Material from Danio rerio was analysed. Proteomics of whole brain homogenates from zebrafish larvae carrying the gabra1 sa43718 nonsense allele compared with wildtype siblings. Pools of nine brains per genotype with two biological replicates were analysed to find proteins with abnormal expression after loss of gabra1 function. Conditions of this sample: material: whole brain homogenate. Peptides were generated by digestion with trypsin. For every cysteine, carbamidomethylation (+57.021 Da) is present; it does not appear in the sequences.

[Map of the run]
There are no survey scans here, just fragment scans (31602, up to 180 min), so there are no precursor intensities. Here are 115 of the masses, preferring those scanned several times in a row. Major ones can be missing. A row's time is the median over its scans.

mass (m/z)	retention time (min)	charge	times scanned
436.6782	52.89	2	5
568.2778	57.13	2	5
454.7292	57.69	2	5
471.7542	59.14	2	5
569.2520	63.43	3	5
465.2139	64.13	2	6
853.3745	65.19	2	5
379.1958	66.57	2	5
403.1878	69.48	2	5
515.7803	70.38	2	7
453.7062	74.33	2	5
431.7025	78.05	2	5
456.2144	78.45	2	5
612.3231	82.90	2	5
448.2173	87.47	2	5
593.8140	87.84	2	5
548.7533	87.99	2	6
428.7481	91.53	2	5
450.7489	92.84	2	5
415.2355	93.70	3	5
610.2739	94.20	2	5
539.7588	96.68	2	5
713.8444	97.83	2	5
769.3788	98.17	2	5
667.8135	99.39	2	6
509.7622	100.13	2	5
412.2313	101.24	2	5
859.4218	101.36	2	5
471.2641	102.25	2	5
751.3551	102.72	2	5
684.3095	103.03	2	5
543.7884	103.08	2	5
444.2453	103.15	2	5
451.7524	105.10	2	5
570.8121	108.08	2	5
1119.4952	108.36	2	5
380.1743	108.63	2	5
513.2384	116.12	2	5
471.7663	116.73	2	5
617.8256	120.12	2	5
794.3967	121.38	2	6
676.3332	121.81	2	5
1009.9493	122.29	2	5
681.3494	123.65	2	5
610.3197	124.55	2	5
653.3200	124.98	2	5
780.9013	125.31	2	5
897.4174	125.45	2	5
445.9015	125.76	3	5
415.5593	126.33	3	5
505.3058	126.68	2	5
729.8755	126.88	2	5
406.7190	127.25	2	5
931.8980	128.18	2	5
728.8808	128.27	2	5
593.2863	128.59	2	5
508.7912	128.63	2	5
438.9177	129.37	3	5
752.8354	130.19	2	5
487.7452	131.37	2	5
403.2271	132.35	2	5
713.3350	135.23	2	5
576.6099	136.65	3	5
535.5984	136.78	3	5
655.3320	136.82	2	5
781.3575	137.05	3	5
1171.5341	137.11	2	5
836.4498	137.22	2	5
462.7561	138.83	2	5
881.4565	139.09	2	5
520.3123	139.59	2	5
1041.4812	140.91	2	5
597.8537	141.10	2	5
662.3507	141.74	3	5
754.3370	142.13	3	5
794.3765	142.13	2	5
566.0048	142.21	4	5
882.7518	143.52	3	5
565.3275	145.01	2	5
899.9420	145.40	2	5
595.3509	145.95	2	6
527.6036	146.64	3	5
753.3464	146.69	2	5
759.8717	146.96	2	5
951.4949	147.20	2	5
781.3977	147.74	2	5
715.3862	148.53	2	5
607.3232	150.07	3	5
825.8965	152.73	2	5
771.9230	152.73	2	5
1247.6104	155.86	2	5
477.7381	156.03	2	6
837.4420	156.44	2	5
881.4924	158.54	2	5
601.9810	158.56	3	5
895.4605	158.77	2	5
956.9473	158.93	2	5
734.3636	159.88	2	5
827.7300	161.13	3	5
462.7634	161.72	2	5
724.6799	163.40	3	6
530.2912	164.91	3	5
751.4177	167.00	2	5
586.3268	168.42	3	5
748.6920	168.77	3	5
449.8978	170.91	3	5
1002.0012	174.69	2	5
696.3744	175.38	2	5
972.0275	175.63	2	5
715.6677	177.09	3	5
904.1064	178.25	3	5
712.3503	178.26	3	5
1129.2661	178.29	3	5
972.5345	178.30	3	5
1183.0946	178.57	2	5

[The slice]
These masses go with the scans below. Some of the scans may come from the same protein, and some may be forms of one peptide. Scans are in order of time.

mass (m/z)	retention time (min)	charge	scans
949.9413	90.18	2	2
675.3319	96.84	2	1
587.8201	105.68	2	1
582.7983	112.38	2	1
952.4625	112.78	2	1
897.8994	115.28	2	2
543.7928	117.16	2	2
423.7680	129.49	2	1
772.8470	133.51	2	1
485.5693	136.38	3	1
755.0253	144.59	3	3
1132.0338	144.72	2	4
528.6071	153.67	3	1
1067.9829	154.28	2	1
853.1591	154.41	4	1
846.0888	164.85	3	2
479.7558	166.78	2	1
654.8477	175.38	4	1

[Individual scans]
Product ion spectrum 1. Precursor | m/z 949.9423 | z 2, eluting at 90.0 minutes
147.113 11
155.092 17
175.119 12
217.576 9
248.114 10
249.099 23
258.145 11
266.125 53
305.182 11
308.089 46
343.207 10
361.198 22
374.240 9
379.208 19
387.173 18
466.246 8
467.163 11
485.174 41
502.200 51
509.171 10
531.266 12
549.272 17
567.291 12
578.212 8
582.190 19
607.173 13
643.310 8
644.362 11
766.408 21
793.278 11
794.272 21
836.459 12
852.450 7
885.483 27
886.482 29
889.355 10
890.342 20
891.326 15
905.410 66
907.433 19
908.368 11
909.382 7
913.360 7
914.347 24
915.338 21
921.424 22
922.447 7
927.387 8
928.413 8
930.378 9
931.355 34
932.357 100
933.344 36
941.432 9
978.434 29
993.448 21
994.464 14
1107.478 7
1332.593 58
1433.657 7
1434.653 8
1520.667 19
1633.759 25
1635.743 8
Peaks accounted for:
| m/z | ion |
|---|---|
| 147.113 | y1+ |
| 305.182 | y3+ |
| 978.434 | y10+ |
| 1107.478 | y11+ |
| 1332.593 | y13+ |
| 1433.657 | y14+ |
| 1520.667 | y15+ |
| 1633.759 | y16+ |
| 266.125 | b2+ |
| 379.208 | b3+ |
| 466.246 | b4+ |
| 567.291 | b5+ |
| 248.114 | b2-H2O+ |
| 249.099 | b2-NH3+ |
| 361.198 | b3-H2O+ |
| 549.272 | b5-H2O+ |
| 941.432 | precursor-NH3++ |
| 1434.653 | y14+ iso1 |
Best match: HQLSTPQEGPTSSEDSAK - fairly confident

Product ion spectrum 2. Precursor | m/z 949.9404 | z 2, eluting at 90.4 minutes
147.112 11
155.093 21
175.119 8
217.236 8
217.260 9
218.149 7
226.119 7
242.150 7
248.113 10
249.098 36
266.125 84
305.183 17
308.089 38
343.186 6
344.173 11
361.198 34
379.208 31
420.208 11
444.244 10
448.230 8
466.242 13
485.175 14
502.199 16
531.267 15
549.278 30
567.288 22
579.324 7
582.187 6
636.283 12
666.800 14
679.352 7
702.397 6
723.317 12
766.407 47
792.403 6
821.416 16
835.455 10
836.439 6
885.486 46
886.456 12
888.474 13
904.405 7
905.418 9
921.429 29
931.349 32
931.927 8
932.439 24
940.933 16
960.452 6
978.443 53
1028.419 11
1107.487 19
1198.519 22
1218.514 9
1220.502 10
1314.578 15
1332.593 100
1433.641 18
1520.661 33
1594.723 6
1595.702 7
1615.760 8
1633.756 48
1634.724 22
Same precursor as scan 1 and at about the same time. Shared peaks include scan 1's y1+, y3+, y10+, y11+, y13+, y14+, y15+ and y16+.
Peaks accounted for:
| m/z | ion |
|---|---|
| 147.112 | y1+ |
| 218.149 | y2+ |
| 305.183 | y3+ |
| 420.208 | y4+ |
| 636.283 | y6+ |
| 723.317 | y7+ |
| 978.443 | y10+ |
| 1107.487 | y11+ |
| 1332.593 | y13+ |
| 666.800 | y13++ |
| 1433.641 | y14+ |
| 1520.661 | y15+ |
| 1633.756 | y16+ |
| 266.125 | b2+ |
| 379.208 | b3+ |
| 466.242 | b4+ |
| 567.288 | b5+ |
| 792.403 | b7+ |
| 921.429 | b8+ |
| 1218.514 | y12-NH3+ |
| 1314.578 | y13-H2O+ |
| 1615.760 | y16-H2O+ |
| 248.113 | b2-H2O+ |
| 249.098 | b2-NH3+ |
| 361.198 | b3-H2O+ |
| 448.230 | b4-H2O+ |
| 549.278 | b5-H2O+ |
| 904.405 | b8-NH3+ |
| 960.452 | b9-H2O+ |
| 940.933 | precursor-H2O++ |
| 226.119 | int PQ |
| 242.150 | int QL |
Best match: HQLSTPQEGPTSSEDSAK - confident

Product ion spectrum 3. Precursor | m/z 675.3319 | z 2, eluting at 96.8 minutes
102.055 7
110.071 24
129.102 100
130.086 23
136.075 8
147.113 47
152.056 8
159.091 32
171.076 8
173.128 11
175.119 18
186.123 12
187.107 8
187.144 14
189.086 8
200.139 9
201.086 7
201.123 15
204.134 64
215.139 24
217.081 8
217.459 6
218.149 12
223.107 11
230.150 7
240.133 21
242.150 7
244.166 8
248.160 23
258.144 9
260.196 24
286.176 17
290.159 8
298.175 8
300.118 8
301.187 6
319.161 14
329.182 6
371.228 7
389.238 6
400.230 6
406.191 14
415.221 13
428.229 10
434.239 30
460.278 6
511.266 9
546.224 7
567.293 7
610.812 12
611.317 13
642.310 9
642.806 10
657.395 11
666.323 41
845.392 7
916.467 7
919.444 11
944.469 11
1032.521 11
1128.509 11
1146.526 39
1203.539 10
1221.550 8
Peaks accounted for:
| m/z | ion |
|---|---|
| 147.113 | y1+ |
| 204.134 | y2+ |
| 319.161 | y3+ |
| 406.191 | y4+ |
| 919.444 | y8+ |
| 1032.521 | y9+ |
| 567.293 | y10++ |
| 610.812 | y11++ |
| 217.081 | b2+ |
| 845.392 | b7+ |
| 944.469 | b8+ |
| 1146.526 | b10+ |
| 1203.539 | b11+ |
| 129.102 | y1-H2O+ |
| 130.086 | y1-NH3+ |
| 186.123 | y2-H2O+ |
| 187.107 | y2-NH3+ |
| 300.118 | b3-H2O+ |
| 1128.509 | b10-H2O+ |
| 102.055 | a1+ |
| 189.086 | a2+ |
| 916.467 | a8+ |
| 666.323 | precursor-H2O++ |
| 611.317 | y11++ iso1 |
Best match: ESTIEREVSDGK - confident

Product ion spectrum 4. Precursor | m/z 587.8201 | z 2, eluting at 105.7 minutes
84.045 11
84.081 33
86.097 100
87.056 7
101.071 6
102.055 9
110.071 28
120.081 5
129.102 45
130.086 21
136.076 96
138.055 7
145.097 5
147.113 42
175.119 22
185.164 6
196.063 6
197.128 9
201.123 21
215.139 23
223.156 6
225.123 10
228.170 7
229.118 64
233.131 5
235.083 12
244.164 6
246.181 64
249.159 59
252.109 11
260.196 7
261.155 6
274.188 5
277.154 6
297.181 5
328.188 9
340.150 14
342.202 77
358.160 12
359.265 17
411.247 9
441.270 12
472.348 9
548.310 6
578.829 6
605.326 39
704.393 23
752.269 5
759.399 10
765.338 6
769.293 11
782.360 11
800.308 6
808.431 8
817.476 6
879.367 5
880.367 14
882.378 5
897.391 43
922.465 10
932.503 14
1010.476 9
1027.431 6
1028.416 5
Peaks accounted for:
| m/z | ion |
|---|---|
| 175.119 | y1+ |
| 274.188 | y2+ |
| 411.247 | y3+ |
| 548.310 | y4+ |
| 605.326 | y5+ |
| 704.393 | y6+ |
| 817.476 | y7+ |
| 932.503 | y8+ |
| 358.160 | b3+ |
| 225.123 | b2-H2O+ |
| 340.150 | b3-H2O+ |
| 102.055 | a1+ |
| 215.139 | a2+ |
| 328.188 | int DLV |
| 342.202 | int LDL |
| 441.270 | int LDLV |
| 84.045 | immonium E-H2O |
| 86.097 | immonium L/I |
| 110.071 | immonium H |
Best match: ELDLVGHHVR - confident

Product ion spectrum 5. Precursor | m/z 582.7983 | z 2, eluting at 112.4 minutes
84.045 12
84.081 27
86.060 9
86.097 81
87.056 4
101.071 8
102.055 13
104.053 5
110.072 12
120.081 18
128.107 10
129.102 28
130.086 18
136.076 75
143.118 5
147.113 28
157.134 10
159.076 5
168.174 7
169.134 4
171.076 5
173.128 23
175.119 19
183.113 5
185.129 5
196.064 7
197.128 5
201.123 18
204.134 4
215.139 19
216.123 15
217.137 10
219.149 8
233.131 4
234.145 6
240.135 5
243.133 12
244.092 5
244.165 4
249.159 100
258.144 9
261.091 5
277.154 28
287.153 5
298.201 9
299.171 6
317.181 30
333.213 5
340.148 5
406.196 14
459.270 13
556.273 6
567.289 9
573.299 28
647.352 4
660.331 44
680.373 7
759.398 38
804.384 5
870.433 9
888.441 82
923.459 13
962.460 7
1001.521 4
Peaks accounted for:
| m/z | ion |
|---|---|
| 175.119 | y1+ |
| 573.299 | y5+ |
| 287.153 | y5++ |
| 660.331 | y6+ |
| 759.398 | y7+ |
| 888.441 | y8+ |
| 1001.521 | y9+ |
| 277.154 | b2+ |
| 406.196 | b3+ |
| 556.273 | y5-NH3+ |
| 870.433 | y8-H2O+ |
| 249.159 | a2+ |
| 215.139 | int IE-CO |
| 243.133 | int IE |
| 84.045 | immonium E-H2O |
| 86.097 | immonium L/I |
| 102.055 | immonium E |
| 136.076 | immonium Y |
Best match: YIEVSPATER - confident

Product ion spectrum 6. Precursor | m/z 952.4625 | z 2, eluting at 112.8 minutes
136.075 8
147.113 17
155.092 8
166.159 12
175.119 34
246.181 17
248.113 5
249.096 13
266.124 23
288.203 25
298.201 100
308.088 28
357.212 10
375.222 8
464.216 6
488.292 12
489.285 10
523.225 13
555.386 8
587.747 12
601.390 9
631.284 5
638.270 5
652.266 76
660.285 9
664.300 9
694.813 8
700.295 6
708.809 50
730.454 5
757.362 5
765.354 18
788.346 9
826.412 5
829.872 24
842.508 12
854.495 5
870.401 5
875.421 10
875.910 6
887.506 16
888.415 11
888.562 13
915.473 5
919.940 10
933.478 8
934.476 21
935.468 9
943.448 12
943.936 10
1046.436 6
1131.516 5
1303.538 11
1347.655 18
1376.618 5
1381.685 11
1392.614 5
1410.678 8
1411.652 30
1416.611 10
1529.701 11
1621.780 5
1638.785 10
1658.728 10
Peaks accounted for:
| m/z | ion |
|---|---|
| 147.113 | y1+ |
| 246.181 | y2+ |
| 375.222 | y3+ |
| 601.390 | y5+ |
| 1381.685 | y11+ |
| 1638.785 | y13+ |
| 266.124 | b2+ |
| 523.225 | b4+ |
| 660.285 | b5+ |
| 788.346 | b6+ |
| 1046.436 | b8+ |
| 587.747 | b9++ |
| 1303.538 | b10+ |
| 652.266 | b10++ |
| 1416.611 | b11+ |
| 708.809 | b11++ |
| 1529.701 | b12+ |
| 765.354 | b12++ |
| 1658.728 | b13+ |
| 829.872 | b13++ |
| 357.212 | y3-H2O+ |
| 1621.780 | y13-NH3+ |
| 875.421 | y14-NH3++ |
| 248.113 | b2-H2O+ |
| 249.096 | b2-NH3+ |
| 700.295 | b11-NH3++ |
| 870.401 | b14-H2O++ |
| 943.448 | precursor-H2O++ |
| 943.936 | precursor-NH3++ |
Best match: HQQEHQEEQELLEVK - confident

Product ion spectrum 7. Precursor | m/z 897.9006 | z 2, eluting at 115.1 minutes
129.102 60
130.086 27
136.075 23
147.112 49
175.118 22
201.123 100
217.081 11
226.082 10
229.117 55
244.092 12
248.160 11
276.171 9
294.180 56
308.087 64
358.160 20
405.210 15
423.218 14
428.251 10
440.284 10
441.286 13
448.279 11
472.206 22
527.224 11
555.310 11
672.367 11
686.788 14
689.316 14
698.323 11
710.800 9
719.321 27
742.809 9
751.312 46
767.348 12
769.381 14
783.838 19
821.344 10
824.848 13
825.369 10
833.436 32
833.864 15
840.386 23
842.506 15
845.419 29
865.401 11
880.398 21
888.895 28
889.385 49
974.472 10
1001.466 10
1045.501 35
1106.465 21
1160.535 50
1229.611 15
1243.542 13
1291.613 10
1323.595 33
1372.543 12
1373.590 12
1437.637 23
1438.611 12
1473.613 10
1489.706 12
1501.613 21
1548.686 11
Peaks accounted for:
| m/z | ion |
|---|---|
| 147.112 | y1+ |
| 294.180 | y2+ |
| 423.218 | y3+ |
| 689.316 | y5+ |
| 845.419 | y6+ |
| 974.472 | y7+ |
| 1045.501 | y8+ |
| 1160.535 | y9+ |
| 1323.595 | y10+ |
| 1437.637 | y11+ |
| 719.321 | y11++ |
| 783.838 | y12++ |
| 840.386 | y13++ |
| 229.117 | b2+ |
| 358.160 | b3+ |
| 472.206 | b4+ |
| 821.344 | b7+ |
| 1106.465 | b9+ |
| 1243.542 | b10+ |
| 686.788 | b11++ |
| 1501.613 | b12+ |
| 751.312 | b12++ |
| 824.848 | b13++ |
| 129.102 | y1-H2O+ |
| 130.086 | y1-NH3+ |
| 276.171 | y2-H2O+ |
| 405.210 | y3-H2O+ |
| 710.800 | y11-NH3++ |
| 1548.686 | y12-H2O+ |
| 742.809 | b12-NH3++ |
| 201.123 | a2+ |
| 1473.613 | a12+ |
| 888.895 | precursor-H2O++ |
| 889.385 | precursor-NH3++ |
| 226.082 | int EN-H2O |
| 244.092 | int EN |
| 136.075 | immonium Y |
Best match: DLENYDAERHEEFK - confident

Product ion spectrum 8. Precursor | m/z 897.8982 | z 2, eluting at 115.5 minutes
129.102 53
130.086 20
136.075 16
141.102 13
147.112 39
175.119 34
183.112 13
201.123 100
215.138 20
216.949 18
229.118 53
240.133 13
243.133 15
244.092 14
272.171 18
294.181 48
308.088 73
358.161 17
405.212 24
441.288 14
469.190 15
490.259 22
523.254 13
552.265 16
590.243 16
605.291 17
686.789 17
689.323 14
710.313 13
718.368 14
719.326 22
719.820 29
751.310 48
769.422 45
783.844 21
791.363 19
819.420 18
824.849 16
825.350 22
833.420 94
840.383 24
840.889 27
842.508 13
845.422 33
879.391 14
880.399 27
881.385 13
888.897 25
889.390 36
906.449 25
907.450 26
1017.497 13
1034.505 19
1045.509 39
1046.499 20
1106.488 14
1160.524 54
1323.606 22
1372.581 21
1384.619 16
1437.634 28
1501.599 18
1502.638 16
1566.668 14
Same precursor as scan 7 and at about the same time. The peaks in common include scan 7's y6+, y8+, y9+, y10+, y11+, y11++, y12++ and y13++.
Peaks accounted for:
| m/z | ion |
|---|---|
| 147.112 | y1+ |
| 294.181 | y2+ |
| 552.265 | y4+ |
| 689.323 | y5+ |
| 845.422 | y6+ |
| 1045.509 | y8+ |
| 523.254 | y8++ |
| 1160.524 | y9+ |
| 1323.606 | y10+ |
| 1437.634 | y11+ |
| 719.326 | y11++ |
| 1566.668 | y12+ |
| 783.844 | y12++ |
| 840.383 | y13++ |
| 229.118 | b2+ |
| 358.161 | b3+ |
| 1106.488 | b9+ |
| 1372.581 | b11+ |
| 686.789 | b11++ |
| 1501.599 | b12+ |
| 751.310 | b12++ |
| 824.849 | b13++ |
| 129.102 | y1-H2O+ |
| 130.086 | y1-NH3+ |
| 405.212 | y3-H2O+ |
| 710.313 | y11-H2O++ |
| 201.123 | a2+ |
| 888.897 | precursor-H2O++ |
| 889.390 | precursor-NH3++ |
| 215.138 | int LE-CO |
| 243.133 | int LE |
| 244.092 | int EN |
| 136.075 | immonium Y |
| 825.350 | b13++ iso1 |
| 840.889 | y13++ iso1 |
Best match: DLENYDAERHEEFK - confident

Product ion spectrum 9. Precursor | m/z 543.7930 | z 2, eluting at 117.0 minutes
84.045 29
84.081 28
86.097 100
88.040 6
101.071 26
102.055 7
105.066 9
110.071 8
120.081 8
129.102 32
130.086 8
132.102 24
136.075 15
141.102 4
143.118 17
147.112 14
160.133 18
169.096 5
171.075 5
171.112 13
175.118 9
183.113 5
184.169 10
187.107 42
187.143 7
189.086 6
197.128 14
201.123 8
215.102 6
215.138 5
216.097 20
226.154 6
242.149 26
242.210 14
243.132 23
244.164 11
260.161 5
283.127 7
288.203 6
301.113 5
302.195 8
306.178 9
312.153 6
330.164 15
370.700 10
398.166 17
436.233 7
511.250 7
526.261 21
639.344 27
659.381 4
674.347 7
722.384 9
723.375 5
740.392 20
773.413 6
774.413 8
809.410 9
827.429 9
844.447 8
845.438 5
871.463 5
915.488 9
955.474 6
Peaks accounted for:
| m/z | ion |
|---|---|
| 175.118 | y1+ |
| 288.203 | y2+ |
| 845.438 | y7+ |
| 171.112 | b2+ |
| 242.149 | b3+ |
| 827.429 | y7-H2O+ |
| 955.474 | y9-H2O+ |
| 143.118 | a2+ |
| 84.045 | immonium E-H2O |
| 86.097 | immonium L/I |
| 102.055 | immonium E |
Best match: LGAEGEELIR - confident

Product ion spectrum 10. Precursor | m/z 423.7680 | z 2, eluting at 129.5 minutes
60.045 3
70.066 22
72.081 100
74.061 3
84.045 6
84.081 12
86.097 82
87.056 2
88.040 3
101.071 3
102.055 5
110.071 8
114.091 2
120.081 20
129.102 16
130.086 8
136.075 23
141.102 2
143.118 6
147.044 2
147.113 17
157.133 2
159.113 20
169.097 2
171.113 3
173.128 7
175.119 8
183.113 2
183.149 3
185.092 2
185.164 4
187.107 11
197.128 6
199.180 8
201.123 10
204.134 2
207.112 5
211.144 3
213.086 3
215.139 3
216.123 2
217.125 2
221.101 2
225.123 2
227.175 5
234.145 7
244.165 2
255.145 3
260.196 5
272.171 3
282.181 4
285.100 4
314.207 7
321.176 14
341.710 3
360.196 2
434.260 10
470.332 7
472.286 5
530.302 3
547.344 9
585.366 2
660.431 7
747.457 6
Peaks accounted for:
| m/z | ion |
|---|---|
| 147.113 | y1+ |
| 234.145 | y2+ |
| 321.176 | y3+ |
| 434.260 | y4+ |
| 547.344 | y5+ |
| 660.431 | y6+ |
| 747.457 | y7+ |
| 187.107 | b2+ |
| 129.102 | y1-H2O+ |
| 130.086 | y1-NH3+ |
| 169.097 | b2-H2O+ |
| 282.181 | b3-H2O+ |
| 159.113 | a2+ |
| 173.128 | int SL-CO |
| 183.113 | int SL-H2O |
| 199.180 | int LL-CO |
| 201.123 | int SL |
| 227.175 | int LL |
| 314.207 | int SLL |
| 60.045 | immonium S |
| 72.081 | immonium V |
| 84.081 | immonium K-NH3 |
| 86.097 | immonium L/I |
Best match: VSLLLSSK - confident

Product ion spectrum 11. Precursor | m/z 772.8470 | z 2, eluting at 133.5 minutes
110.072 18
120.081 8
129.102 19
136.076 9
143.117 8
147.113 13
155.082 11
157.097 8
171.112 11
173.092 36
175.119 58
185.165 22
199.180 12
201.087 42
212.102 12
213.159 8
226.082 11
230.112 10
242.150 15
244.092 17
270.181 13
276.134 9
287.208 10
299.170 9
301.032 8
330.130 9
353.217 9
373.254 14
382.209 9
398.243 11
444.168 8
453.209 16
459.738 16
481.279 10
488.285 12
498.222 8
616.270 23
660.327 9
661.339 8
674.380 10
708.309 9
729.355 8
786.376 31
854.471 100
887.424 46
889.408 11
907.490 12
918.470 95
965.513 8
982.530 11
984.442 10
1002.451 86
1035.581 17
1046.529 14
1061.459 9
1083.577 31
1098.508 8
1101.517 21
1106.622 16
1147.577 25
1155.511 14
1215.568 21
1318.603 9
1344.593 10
Peaks accounted for:
| m/z | ion |
|---|---|
| 175.119 | y1+ |
| 453.209 | y3+ |
| 616.270 | y4+ |
| 729.355 | y5+ |
| 786.376 | y6+ |
| 887.424 | y7+ |
| 1002.451 | y8+ |
| 1101.517 | y9+ |
| 1215.568 | y10+ |
| 1344.593 | y11+ |
| 201.087 | b2+ |
| 330.130 | b3+ |
| 444.168 | b4+ |
| 984.442 | y8-H2O+ |
| 173.092 | a2+ |
| 136.076 | immonium Y |
Best match: AEENVDTGLYYDR - confident
Another precursor seems to contribute: VGLQTQPM[Oxidation]SVDVVR, 2+, precursor 772.91. Ions: b2+ 157.097, b3+ 270.181, y3+ 373.254, y4+ 488.285, y6+ 674.380, y8+ 918.470, y9+ 1046.529, y10+ 1147.577

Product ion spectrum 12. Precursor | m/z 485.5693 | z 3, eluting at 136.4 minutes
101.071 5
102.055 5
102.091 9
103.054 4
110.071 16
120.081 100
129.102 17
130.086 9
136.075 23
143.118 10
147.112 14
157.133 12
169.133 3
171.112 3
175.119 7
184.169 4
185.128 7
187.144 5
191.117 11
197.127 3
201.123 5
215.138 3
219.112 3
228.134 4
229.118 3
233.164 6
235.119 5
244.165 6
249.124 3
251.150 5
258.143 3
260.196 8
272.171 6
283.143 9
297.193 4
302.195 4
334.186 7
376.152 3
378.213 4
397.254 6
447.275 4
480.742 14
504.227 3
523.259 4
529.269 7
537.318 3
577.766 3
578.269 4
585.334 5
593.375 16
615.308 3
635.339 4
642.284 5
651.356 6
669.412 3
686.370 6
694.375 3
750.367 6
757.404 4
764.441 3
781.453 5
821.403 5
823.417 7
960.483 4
Peaks accounted for:
| m/z | ion |
|---|---|
| 147.112 | y1+ |
| 260.196 | y2+ |
| 694.375 | y6+ |
| 823.417 | y7+ |
| 960.483 | y8+ |
| 480.742 | y8++ |
| 529.269 | y9++ |
| 129.102 | y1-H2O+ |
| 130.086 | y1-NH3+ |
| 283.143 | a2+ |
| 157.133 | int AL-CO |
| 185.128 | int AL |
| 235.119 | int PH |
| 102.055 | immonium E |
| 110.071 | immonium H |
| 120.081 | immonium F |
| 136.075 | immonium Y |
Best match: FYSPHESFEALK - confident

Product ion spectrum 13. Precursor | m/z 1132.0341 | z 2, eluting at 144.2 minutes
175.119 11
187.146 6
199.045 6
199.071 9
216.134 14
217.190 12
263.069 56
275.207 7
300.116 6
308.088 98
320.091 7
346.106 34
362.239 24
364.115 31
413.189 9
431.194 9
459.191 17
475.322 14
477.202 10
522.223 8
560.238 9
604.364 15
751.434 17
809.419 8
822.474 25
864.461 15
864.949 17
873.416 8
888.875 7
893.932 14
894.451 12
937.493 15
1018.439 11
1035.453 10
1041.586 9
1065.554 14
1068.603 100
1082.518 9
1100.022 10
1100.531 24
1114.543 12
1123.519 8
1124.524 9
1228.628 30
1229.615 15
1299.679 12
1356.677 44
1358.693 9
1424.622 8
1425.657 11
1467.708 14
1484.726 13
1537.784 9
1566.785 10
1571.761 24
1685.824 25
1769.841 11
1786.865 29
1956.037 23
Peaks accounted for:
| m/z | ion |
|---|---|
| 275.207 | y2+ |
| 362.239 | y3+ |
| 475.322 | y4+ |
| 604.364 | y5+ |
| 751.434 | y6+ |
| 822.474 | y7+ |
| 937.493 | y8+ |
| 1065.554 | y9+ |
| 1228.628 | y10+ |
| 1299.679 | y11+ |
| 1356.677 | y12+ |
| 1484.726 | y13+ |
| 1571.761 | y14+ |
| 1685.824 | y15+ |
| 1786.865 | y16+ |
| 893.932 | y16++ |
| 263.069 | b2+ |
| 364.115 | b3+ |
| 477.202 | b4+ |
| 1035.453 | b10+ |
| 1467.708 | y13-NH3+ |
| 1769.841 | y16-NH3+ |
| 199.071 | b2-CH4SO+ |
| 300.116 | b3-CH4SO+ |
| 346.106 | b3-H2O+ |
| 459.191 | b4-H2O+ |
| 560.238 | b5-H2O+ |
| 1123.519 | precursor-NH3++ |
| 216.134 | int SK |
Best match: M[Oxidation]DTITNSQGAYQDAFEISKK - confident

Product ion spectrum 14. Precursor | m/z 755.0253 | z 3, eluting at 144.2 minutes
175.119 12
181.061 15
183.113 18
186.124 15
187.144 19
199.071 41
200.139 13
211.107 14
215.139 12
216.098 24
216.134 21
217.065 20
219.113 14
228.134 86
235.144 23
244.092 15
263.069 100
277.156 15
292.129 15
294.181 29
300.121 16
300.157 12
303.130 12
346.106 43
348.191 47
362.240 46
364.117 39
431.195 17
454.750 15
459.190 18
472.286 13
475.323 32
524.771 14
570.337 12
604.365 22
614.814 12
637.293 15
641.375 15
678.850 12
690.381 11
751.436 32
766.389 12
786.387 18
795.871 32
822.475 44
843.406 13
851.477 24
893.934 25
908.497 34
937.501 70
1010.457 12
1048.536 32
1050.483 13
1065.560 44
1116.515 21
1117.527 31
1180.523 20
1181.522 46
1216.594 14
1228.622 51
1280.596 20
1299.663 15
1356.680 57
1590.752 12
Same neutral mass as scan 13, at another charge and at about the same time. The peaks in common include scan 13's y6+, y7+, y8+, y9+, y10+, y11+, y12+ and y16++.
Peaks accounted for:
| m/z | ion |
|---|---|
| 362.240 | y3+ |
| 475.323 | y4+ |
| 604.365 | y5+ |
| 751.436 | y6+ |
| 822.475 | y7+ |
| 937.501 | y8+ |
| 1065.560 | y9+ |
| 1228.622 | y10+ |
| 614.814 | y10++ |
| 1299.663 | y11+ |
| 1356.680 | y12+ |
| 678.850 | y12++ |
| 786.387 | y14++ |
| 843.406 | y15++ |
| 893.934 | y16++ |
| 263.069 | b2+ |
| 364.117 | b3+ |
| 1048.536 | y9-NH3+ |
| 524.771 | y9-NH3++ |
| 199.071 | b2-CH4SO+ |
| 300.121 | b3-CH4SO+ |
| 346.106 | b3-H2O+ |
| 459.190 | b4-H2O+ |
| 187.144 | int TI-CO |
| 215.139 | int TI |
| 216.098 | int TN |
| 216.134 | int SK |
| 219.113 | int AF |
| 244.092 | int QD |
| 292.129 | int YQ |
| 303.130 | int TNS |
Best match: M[Oxidation]DTITNSQGAYQDAFEISKK - confident

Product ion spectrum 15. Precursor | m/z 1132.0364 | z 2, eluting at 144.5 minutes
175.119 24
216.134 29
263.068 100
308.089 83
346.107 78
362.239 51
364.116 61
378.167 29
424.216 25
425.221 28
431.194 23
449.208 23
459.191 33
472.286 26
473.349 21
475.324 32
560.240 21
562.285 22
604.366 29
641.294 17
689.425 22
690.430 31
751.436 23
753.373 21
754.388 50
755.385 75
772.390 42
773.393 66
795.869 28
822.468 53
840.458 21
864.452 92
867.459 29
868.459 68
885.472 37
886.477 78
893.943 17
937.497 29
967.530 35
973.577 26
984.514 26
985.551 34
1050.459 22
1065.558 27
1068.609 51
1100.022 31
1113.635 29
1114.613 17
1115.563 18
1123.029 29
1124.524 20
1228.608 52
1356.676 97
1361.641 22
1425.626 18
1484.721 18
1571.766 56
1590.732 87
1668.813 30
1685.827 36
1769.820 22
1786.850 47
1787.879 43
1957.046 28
Same neutral mass as scan 14, at another charge and at about the same time. The peaks in common include that scan's y5+, y6+, y7+, y8+, y9+, y10+, y12+ and y16++.
Peaks accounted for:
| m/z | ion |
|---|---|
| 362.239 | y3+ |
| 475.324 | y4+ |
| 604.366 | y5+ |
| 751.436 | y6+ |
| 822.468 | y7+ |
| 937.497 | y8+ |
| 1065.558 | y9+ |
| 1228.608 | y10+ |
| 1356.676 | y12+ |
| 1484.721 | y13+ |
| 1571.766 | y14+ |
| 1685.827 | y15+ |
| 1786.850 | y16+ |
| 893.943 | y16++ |
| 263.068 | b2+ |
| 364.116 | b3+ |
| 1769.820 | y16-NH3+ |
| 346.107 | b3-H2O+ |
| 459.191 | b4-H2O+ |
| 560.240 | b5-H2O+ |
| 1050.459 | b19-NH3++ |
| 1100.022 | precursor-CH4SO++ |
| 1123.029 | precursor-H2O++ |
Best match: M[Oxidation]DTITNSQGAYQDAFEISKK - confident

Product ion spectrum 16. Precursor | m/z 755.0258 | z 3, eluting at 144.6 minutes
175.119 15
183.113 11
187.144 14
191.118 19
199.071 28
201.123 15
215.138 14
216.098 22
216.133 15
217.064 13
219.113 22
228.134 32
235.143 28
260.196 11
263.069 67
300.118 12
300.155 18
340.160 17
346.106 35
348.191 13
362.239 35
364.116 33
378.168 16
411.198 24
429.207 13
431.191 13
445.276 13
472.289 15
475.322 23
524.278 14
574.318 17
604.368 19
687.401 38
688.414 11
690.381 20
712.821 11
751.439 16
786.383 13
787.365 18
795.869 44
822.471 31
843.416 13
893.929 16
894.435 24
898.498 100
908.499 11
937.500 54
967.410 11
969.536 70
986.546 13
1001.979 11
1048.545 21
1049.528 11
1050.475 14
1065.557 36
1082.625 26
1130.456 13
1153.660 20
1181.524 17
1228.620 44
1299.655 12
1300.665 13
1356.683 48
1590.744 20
Same precursor as scan 14 and at about the same time. Recurring here: scan 14's y8+, y9+, y10+, y11+, y12+, y14++, y15++ and y16++.
Peaks accounted for:
| m/z | ion |
|---|---|
| 362.239 | y3+ |
| 475.322 | y4+ |
| 604.368 | y5+ |
| 751.439 | y6+ |
| 822.471 | y7+ |
| 937.500 | y8+ |
| 1065.557 | y9+ |
| 1228.620 | y10+ |
| 1299.655 | y11+ |
| 1356.683 | y12+ |
| 786.383 | y14++ |
| 843.416 | y15++ |
| 893.929 | y16++ |
| 263.069 | b2+ |
| 364.116 | b3+ |
| 1048.545 | y9-NH3+ |
| 524.278 | y9-H2O++ |
| 199.071 | b2-CH4SO+ |
| 300.118 | b3-CH4SO+ |
| 346.106 | b3-H2O+ |
| 1050.475 | b19-NH3++ |
| 431.191 | int TNSQ |
| 894.435 | y16++ iso1 |
| 1300.665 | y11+ iso1 |
Best match: M[Oxidation]DTITNSQGAYQDAFEISKK - confident
Another precursor seems to contribute: TAGGAAIAPPTSLVER, 2+, precursor 755.92. Ions: y1+ 175.119, b6+ 429.207, y8+ 898.498, y9+ 969.536, y10+ 1082.625, y11+ 1153.660

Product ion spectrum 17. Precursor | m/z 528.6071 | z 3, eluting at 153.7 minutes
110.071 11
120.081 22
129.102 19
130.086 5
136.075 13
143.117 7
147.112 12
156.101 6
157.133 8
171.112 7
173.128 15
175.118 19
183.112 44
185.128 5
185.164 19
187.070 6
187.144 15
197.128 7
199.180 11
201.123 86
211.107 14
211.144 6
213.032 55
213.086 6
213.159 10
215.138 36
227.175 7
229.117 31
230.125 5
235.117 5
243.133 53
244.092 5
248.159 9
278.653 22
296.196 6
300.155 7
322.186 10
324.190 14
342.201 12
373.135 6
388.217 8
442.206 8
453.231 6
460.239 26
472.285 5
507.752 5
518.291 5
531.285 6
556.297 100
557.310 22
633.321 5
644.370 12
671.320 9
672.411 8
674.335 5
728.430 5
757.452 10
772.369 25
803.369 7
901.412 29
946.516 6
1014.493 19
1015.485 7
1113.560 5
Peaks accounted for:
| m/z | ion |
|---|---|
| 175.118 | y1+ |
| 322.186 | y2+ |
| 230.125 | y3++ |
| 556.297 | y4+ |
| 278.653 | y4++ |
| 671.320 | y5+ |
| 772.369 | y6+ |
| 901.412 | y7+ |
| 1014.493 | y8+ |
| 507.752 | y8++ |
| 1113.560 | y9+ |
| 229.117 | b2+ |
| 342.201 | b3+ |
| 442.206 | y7-H2O++ |
| 211.107 | b2-H2O+ |
| 324.190 | b3-H2O+ |
| 453.231 | b4-H2O+ |
| 201.123 | a2+ |
| 185.164 | int VI-CO |
| 213.086 | int DP |
| 213.159 | int VI |
| 215.138 | int IE-CO |
| 235.117 | int PH |
| 243.133 | int IE |
| 110.071 | immonium H |
| 120.081 | immonium F |
Best match: EVIEVLETDPHFR - confident

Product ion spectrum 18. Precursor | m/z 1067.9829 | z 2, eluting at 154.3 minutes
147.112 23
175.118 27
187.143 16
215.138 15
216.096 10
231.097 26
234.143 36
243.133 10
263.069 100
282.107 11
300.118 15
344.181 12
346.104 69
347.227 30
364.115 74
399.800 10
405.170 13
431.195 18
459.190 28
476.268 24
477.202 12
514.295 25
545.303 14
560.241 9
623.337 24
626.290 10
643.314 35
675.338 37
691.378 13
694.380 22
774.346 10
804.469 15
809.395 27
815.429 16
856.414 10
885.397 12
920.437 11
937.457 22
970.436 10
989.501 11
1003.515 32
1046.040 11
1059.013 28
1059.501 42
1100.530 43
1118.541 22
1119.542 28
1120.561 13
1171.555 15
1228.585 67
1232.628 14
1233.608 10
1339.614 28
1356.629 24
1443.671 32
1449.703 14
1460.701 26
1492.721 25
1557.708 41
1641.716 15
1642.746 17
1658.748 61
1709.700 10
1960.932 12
Against scan 13, the neutral mass is about 128.10 Da lighter. Shared peaks include scan 13's b2+, b3+ and b4+. Moved by the same mass: that scan's y3+ to 234.143 (y2+ here), y4+ to 347.227 (y3+ here), y5+ to 476.268 (y4+ here), y6+ to 623.337 (y5+ here), y7+ to 694.380 (y6+ here).
Peaks accounted for:
| m/z | ion |
|---|---|
| 147.112 | y1+ |
| 234.143 | y2+ |
| 347.227 | y3+ |
| 476.268 | y4+ |
| 623.337 | y5+ |
| 694.380 | y6+ |
| 809.395 | y7+ |
| 937.457 | y8+ |
| 1100.530 | y9+ |
| 1171.555 | y10+ |
| 1228.585 | y11+ |
| 1356.629 | y12+ |
| 1443.671 | y13+ |
| 1557.708 | y14+ |
| 1658.748 | y15+ |
| 263.069 | b2+ |
| 364.115 | b3+ |
| 477.202 | b4+ |
| 920.437 | y8-NH3+ |
| 1339.614 | y12-NH3+ |
| 1641.716 | y15-NH3+ |
| 300.118 | b3-CH4SO+ |
| 346.104 | b3-H2O+ |
| 459.190 | b4-H2O+ |
| 560.241 | b5-H2O+ |
| 187.143 | int TI-CO |
| 215.138 | int TI |
| 216.096 | int TN |
| 243.133 | int EI |
Best match: M[Oxidation]DTITNSQGAYQDAFEISK - confident

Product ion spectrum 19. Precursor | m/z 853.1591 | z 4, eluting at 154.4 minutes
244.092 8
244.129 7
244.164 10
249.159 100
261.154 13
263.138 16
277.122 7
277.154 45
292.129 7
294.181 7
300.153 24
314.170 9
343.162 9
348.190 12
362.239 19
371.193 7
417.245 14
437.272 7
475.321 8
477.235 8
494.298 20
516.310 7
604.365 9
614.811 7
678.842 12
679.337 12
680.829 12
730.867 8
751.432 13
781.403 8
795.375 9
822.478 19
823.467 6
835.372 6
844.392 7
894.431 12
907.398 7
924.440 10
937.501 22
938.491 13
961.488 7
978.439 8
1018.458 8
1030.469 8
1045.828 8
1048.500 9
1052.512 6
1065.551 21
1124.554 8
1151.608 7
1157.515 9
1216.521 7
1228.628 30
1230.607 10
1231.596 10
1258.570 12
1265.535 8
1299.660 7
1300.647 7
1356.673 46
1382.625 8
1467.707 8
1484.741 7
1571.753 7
Relative to scan 15, this peptide measures about 1146.55 Da heavier. Shared peaks include that scan's y6+, y7+, y8+, y9+, y10+, y12+, y13+ and y14+.
Peaks accounted for:
| m/z | ion |
|---|---|
| 362.239 | y3+ |
| 475.321 | y4+ |
| 604.365 | y5+ |
| 751.432 | y6+ |
| 822.478 | y7+ |
| 937.501 | y8+ |
| 1065.551 | y9+ |
| 1228.628 | y10+ |
| 614.811 | y10++ |
| 1299.660 | y11+ |
| 1356.673 | y12+ |
| 678.842 | y12++ |
| 1484.741 | y13+ |
| 1571.753 | y14+ |
| 277.154 | b2+ |
| 348.190 | b3+ |
| 477.235 | b4+ |
| 1467.707 | y13-NH3+ |
| 1018.458 | b19-H2O++ |
| 249.159 | a2+ |
| 244.092 | int QD |
| 244.129 | int DK |
| 292.129 | int YQ |
| 300.153 | int AEV |
| 314.170 | int LAE |
| 371.193 | int AEVA |
Best match: YLAEVAAADDKM[Oxidation]DTITNSQGAYQDAFEISKK - confident

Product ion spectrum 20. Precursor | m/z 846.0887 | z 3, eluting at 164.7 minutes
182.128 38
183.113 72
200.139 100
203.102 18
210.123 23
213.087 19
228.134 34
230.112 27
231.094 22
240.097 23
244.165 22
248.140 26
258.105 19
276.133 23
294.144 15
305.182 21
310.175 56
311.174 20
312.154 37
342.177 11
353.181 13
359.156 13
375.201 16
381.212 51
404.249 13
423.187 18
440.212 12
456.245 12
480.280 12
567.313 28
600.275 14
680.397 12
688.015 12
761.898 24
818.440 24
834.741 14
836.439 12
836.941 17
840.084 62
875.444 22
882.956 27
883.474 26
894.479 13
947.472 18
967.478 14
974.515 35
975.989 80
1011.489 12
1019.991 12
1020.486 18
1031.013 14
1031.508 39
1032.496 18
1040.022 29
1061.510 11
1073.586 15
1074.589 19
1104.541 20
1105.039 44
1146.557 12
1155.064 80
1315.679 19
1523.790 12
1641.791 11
Peaks accounted for:
| m/z | ion |
|---|---|
| 310.175 | y2+ |
| 381.212 | y3+ |
| 480.280 | y4+ |
| 567.313 | y5+ |
| 680.397 | y6+ |
| 761.898 | y13++ |
| 818.440 | y14++ |
| 882.956 | y15++ |
| 947.472 | y16++ |
| 975.989 | y17++ |
| 1040.022 | y18++ |
| 1104.541 | y19++ |
| 1155.064 | y20++ |
| 228.134 | b2+ |
| 967.478 | y17-NH3++ |
| 1031.013 | y18-H2O++ |
| 1031.508 | y18-NH3++ |
| 1146.557 | y20-NH3++ |
| 210.123 | b2-H2O+ |
| 311.174 | b3-H2O+ |
| 312.154 | b3-NH3+ |
| 440.212 | b4-H2O+ |
| 1019.991 | b18-H2O++ |
| 1020.486 | b18-NH3++ |
| 1105.039 | b20-H2O++ |
| 200.139 | a2+ |
| 840.084 | precursor-H2O+++ |
| 359.156 | int TEQ |
Best match: QVTEQGEELSNEERNLLSVAYK - confident
Another precursor seems to contribute: QFVNQVVDQLDVSAK, 2+, precursor 845.44. Ions: b2+ 276.133, y3+ 305.182, b3+ 375.201, y4+ 404.249, y8+ 875.444, y9+ 974.515, y10+ 1073.586, y12+ 1315.679

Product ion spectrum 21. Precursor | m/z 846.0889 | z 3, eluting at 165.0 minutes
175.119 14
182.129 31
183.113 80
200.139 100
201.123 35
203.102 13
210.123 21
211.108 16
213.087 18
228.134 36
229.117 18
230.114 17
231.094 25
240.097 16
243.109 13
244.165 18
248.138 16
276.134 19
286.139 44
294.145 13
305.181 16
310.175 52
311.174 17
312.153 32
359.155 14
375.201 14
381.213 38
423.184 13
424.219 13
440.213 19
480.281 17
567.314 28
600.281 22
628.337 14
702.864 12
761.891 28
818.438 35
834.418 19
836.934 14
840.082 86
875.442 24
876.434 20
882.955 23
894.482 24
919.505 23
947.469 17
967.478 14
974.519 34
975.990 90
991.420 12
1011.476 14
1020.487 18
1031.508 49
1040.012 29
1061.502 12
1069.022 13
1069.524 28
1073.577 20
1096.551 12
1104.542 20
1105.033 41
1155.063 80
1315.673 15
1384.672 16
The same precursor as scan 20 and at about the same time. The peaks in common include scan 20's y5+, y13++, y14++, y15++, y17++, y18++, y19++ and y20++.
Peaks accounted for:
| m/z | ion |
|---|---|
| 310.175 | y2+ |
| 381.213 | y3+ |
| 480.281 | y4+ |
| 567.314 | y5+ |
| 761.891 | y13++ |
| 818.438 | y14++ |
| 882.955 | y15++ |
| 975.990 | y17++ |
| 1040.012 | y18++ |
| 1104.542 | y19++ |
| 1155.063 | y20++ |
| 228.134 | b2+ |
| 967.478 | y17-NH3++ |
| 1031.508 | y18-NH3++ |
| 210.123 | b2-H2O+ |
| 211.108 | b2-NH3+ |
| 311.174 | b3-H2O+ |
| 312.153 | b3-NH3+ |
| 440.213 | b4-H2O+ |
| 1020.487 | b18-NH3++ |
| 1069.524 | b19-H2O++ |
| 1105.033 | b20-H2O++ |
| 200.139 | a2+ |
| 840.082 | precursor-H2O+++ |
| 183.113 | int VT-H2O |
| 201.123 | int VT |
| 359.155 | int TEQ |
Best match: QVTEQGEELSNEERNLLSVAYK - confident

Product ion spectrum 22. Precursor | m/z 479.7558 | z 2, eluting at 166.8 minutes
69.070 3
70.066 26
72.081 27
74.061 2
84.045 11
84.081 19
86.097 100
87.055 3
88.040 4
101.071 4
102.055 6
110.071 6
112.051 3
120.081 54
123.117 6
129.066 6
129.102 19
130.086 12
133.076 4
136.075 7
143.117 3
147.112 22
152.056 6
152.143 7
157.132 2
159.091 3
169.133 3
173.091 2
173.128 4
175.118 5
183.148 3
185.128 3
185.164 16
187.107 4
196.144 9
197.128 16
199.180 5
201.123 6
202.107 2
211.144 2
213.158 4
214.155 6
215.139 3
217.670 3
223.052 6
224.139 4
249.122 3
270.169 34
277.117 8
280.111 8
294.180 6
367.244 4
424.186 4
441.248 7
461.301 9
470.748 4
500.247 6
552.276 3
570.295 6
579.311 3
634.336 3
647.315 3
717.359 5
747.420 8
Peaks accounted for:
| m/z | ion |
|---|---|
| 147.112 | y1+ |
| 294.180 | y2+ |
| 441.248 | y3+ |
| 570.295 | y4+ |
| 717.359 | y5+ |
| 129.102 | y1-H2O+ |
| 130.086 | y1-NH3+ |
| 552.276 | y4-H2O+ |
| 224.139 | b2-H2O+ |
| 500.247 | b4-H2O+ |
| 647.315 | b5-H2O+ |
| 101.071 | a1+ |
| 214.155 | a2+ |
| 470.748 | precursor-H2O++ |
| 249.122 | int FE-CO |
| 277.117 | int FE |
| 424.186 | int FEF |
| 84.045 | immonium E-H2O |
| 84.081 | immonium K-NH3 |
| 86.097 | immonium L/I |
| 102.055 | immonium E |
| 120.081 | immonium F |
Best match: QIFEFFK - confident

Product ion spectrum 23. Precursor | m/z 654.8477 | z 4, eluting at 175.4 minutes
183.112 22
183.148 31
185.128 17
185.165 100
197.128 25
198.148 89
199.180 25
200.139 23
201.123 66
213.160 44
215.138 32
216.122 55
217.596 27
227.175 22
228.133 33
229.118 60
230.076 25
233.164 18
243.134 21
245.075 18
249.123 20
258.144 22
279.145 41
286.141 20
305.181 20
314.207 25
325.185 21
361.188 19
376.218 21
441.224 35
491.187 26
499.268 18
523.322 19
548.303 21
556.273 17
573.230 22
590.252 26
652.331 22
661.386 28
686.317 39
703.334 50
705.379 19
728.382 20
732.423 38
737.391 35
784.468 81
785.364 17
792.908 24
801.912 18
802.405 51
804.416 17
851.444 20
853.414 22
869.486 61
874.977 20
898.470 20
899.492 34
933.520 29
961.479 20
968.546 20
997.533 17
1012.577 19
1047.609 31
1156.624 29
Peaks accounted for:
| m/z | ion |
|---|---|
| 376.218 | y3+ |
| 548.303 | y5+ |
| 661.386 | y6+ |
| 732.423 | y7+ |
| 869.486 | y8+ |
| 968.546 | y9+ |
| 1156.624 | y11+ |
| 652.331 | y12++ |
| 737.391 | y14++ |
| 801.912 | y15++ |
| 851.444 | y16++ |
| 213.160 | b2+ |
| 556.273 | b5+ |
| 703.334 | b6+ |
| 802.405 | b7+ |
| 258.144 | y2-NH3+ |
| 728.382 | y14-H2O++ |
| 792.908 | y15-H2O++ |
| 899.492 | y17-NH3++ |
| 686.317 | b6-NH3+ |
| 898.470 | b8-NH3+ |
| 997.533 | b9-NH3+ |
| 185.165 | a2+ |
| 286.141 | int VEG |
| 361.188 | int NFV |
| 491.187 | int NDNF |
Best match: VINDNFVIVEGLM[Oxidation]STVHAITATQK - confident

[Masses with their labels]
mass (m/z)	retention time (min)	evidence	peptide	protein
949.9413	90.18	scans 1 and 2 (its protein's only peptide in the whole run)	HQLSTPQEGPTSSEDSAK	si:ch211-244c8.4 (rests on one peptide)
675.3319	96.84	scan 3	ESTIEREVSDGK	fabp4a
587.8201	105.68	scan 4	ELDLVGHHVR	nucb1
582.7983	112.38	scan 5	YIEVSPATER	rbm12
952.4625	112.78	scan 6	HQQEHQEEQELLEVK	slc1a4
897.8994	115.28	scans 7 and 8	DLENYDAERHEEFK	nucb1
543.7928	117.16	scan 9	LGAEGEELIR	slc1a4
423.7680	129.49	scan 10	VSLLLSSK	rbm12
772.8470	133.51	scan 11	AEENVDTGLYYDR	nucb1
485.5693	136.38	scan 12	FYSPHESFEALK	rbm12
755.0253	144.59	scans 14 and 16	M[Oxidation]DTITNSQGAYQDAFEISKK	ywhaqa
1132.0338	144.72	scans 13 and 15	M[Oxidation]DTITNSQGAYQDAFEISKK	ywhaqa
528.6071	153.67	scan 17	EVIEVLETDPHFR	nucb1
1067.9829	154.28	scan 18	M[Oxidation]DTITNSQGAYQDAFEISK	ywhaqa
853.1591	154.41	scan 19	YLAEVAAADDKM[Oxidation]DTITNSQGAYQDAFEISKK	ywhaqa
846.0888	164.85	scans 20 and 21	QVTEQGEELSNEERNLLSVAYK	ywhaqa
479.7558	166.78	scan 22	QIFEFFK	rbm12
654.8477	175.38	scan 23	VINDNFVIVEGLM[Oxidation]STVHAITATQK	gapdh

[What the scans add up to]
- Scans 4, 7, 8, 11 and 17: 4 peptides of Nucleobindin-1 (nucb1, A0A8M2BBG2). These scans cover residues 34-46, 50-62, 81-90 and 157-170 of its 455 residues.
- Scans 5, 10, 12 and 22: 4 peptides of RNA binding motif protein 12 (rbm12, Q6XLI5). These scans cover residues 69-76, 348-359, 369-378 and 439-445 of its 876 residues.
- Scans 6 and 9: 2 peptides of Neutral amino acid transporter A isoform X1 (slc1a4, A0ACD6B5C4). These scans cover residues 237-246 and 484-498 of its 539 residues.
- Scans 13, 14, 15, 16, 18, 19, 20 and 21: 4 peptides of Tyrosine 3-monooxygenase/tryptophan 5-monooxygenase activation protein, theta polypeptide a (ywhaqa, Q7ZUM0). These scans cover residues 28-49 and 128-158 of its 245 residues.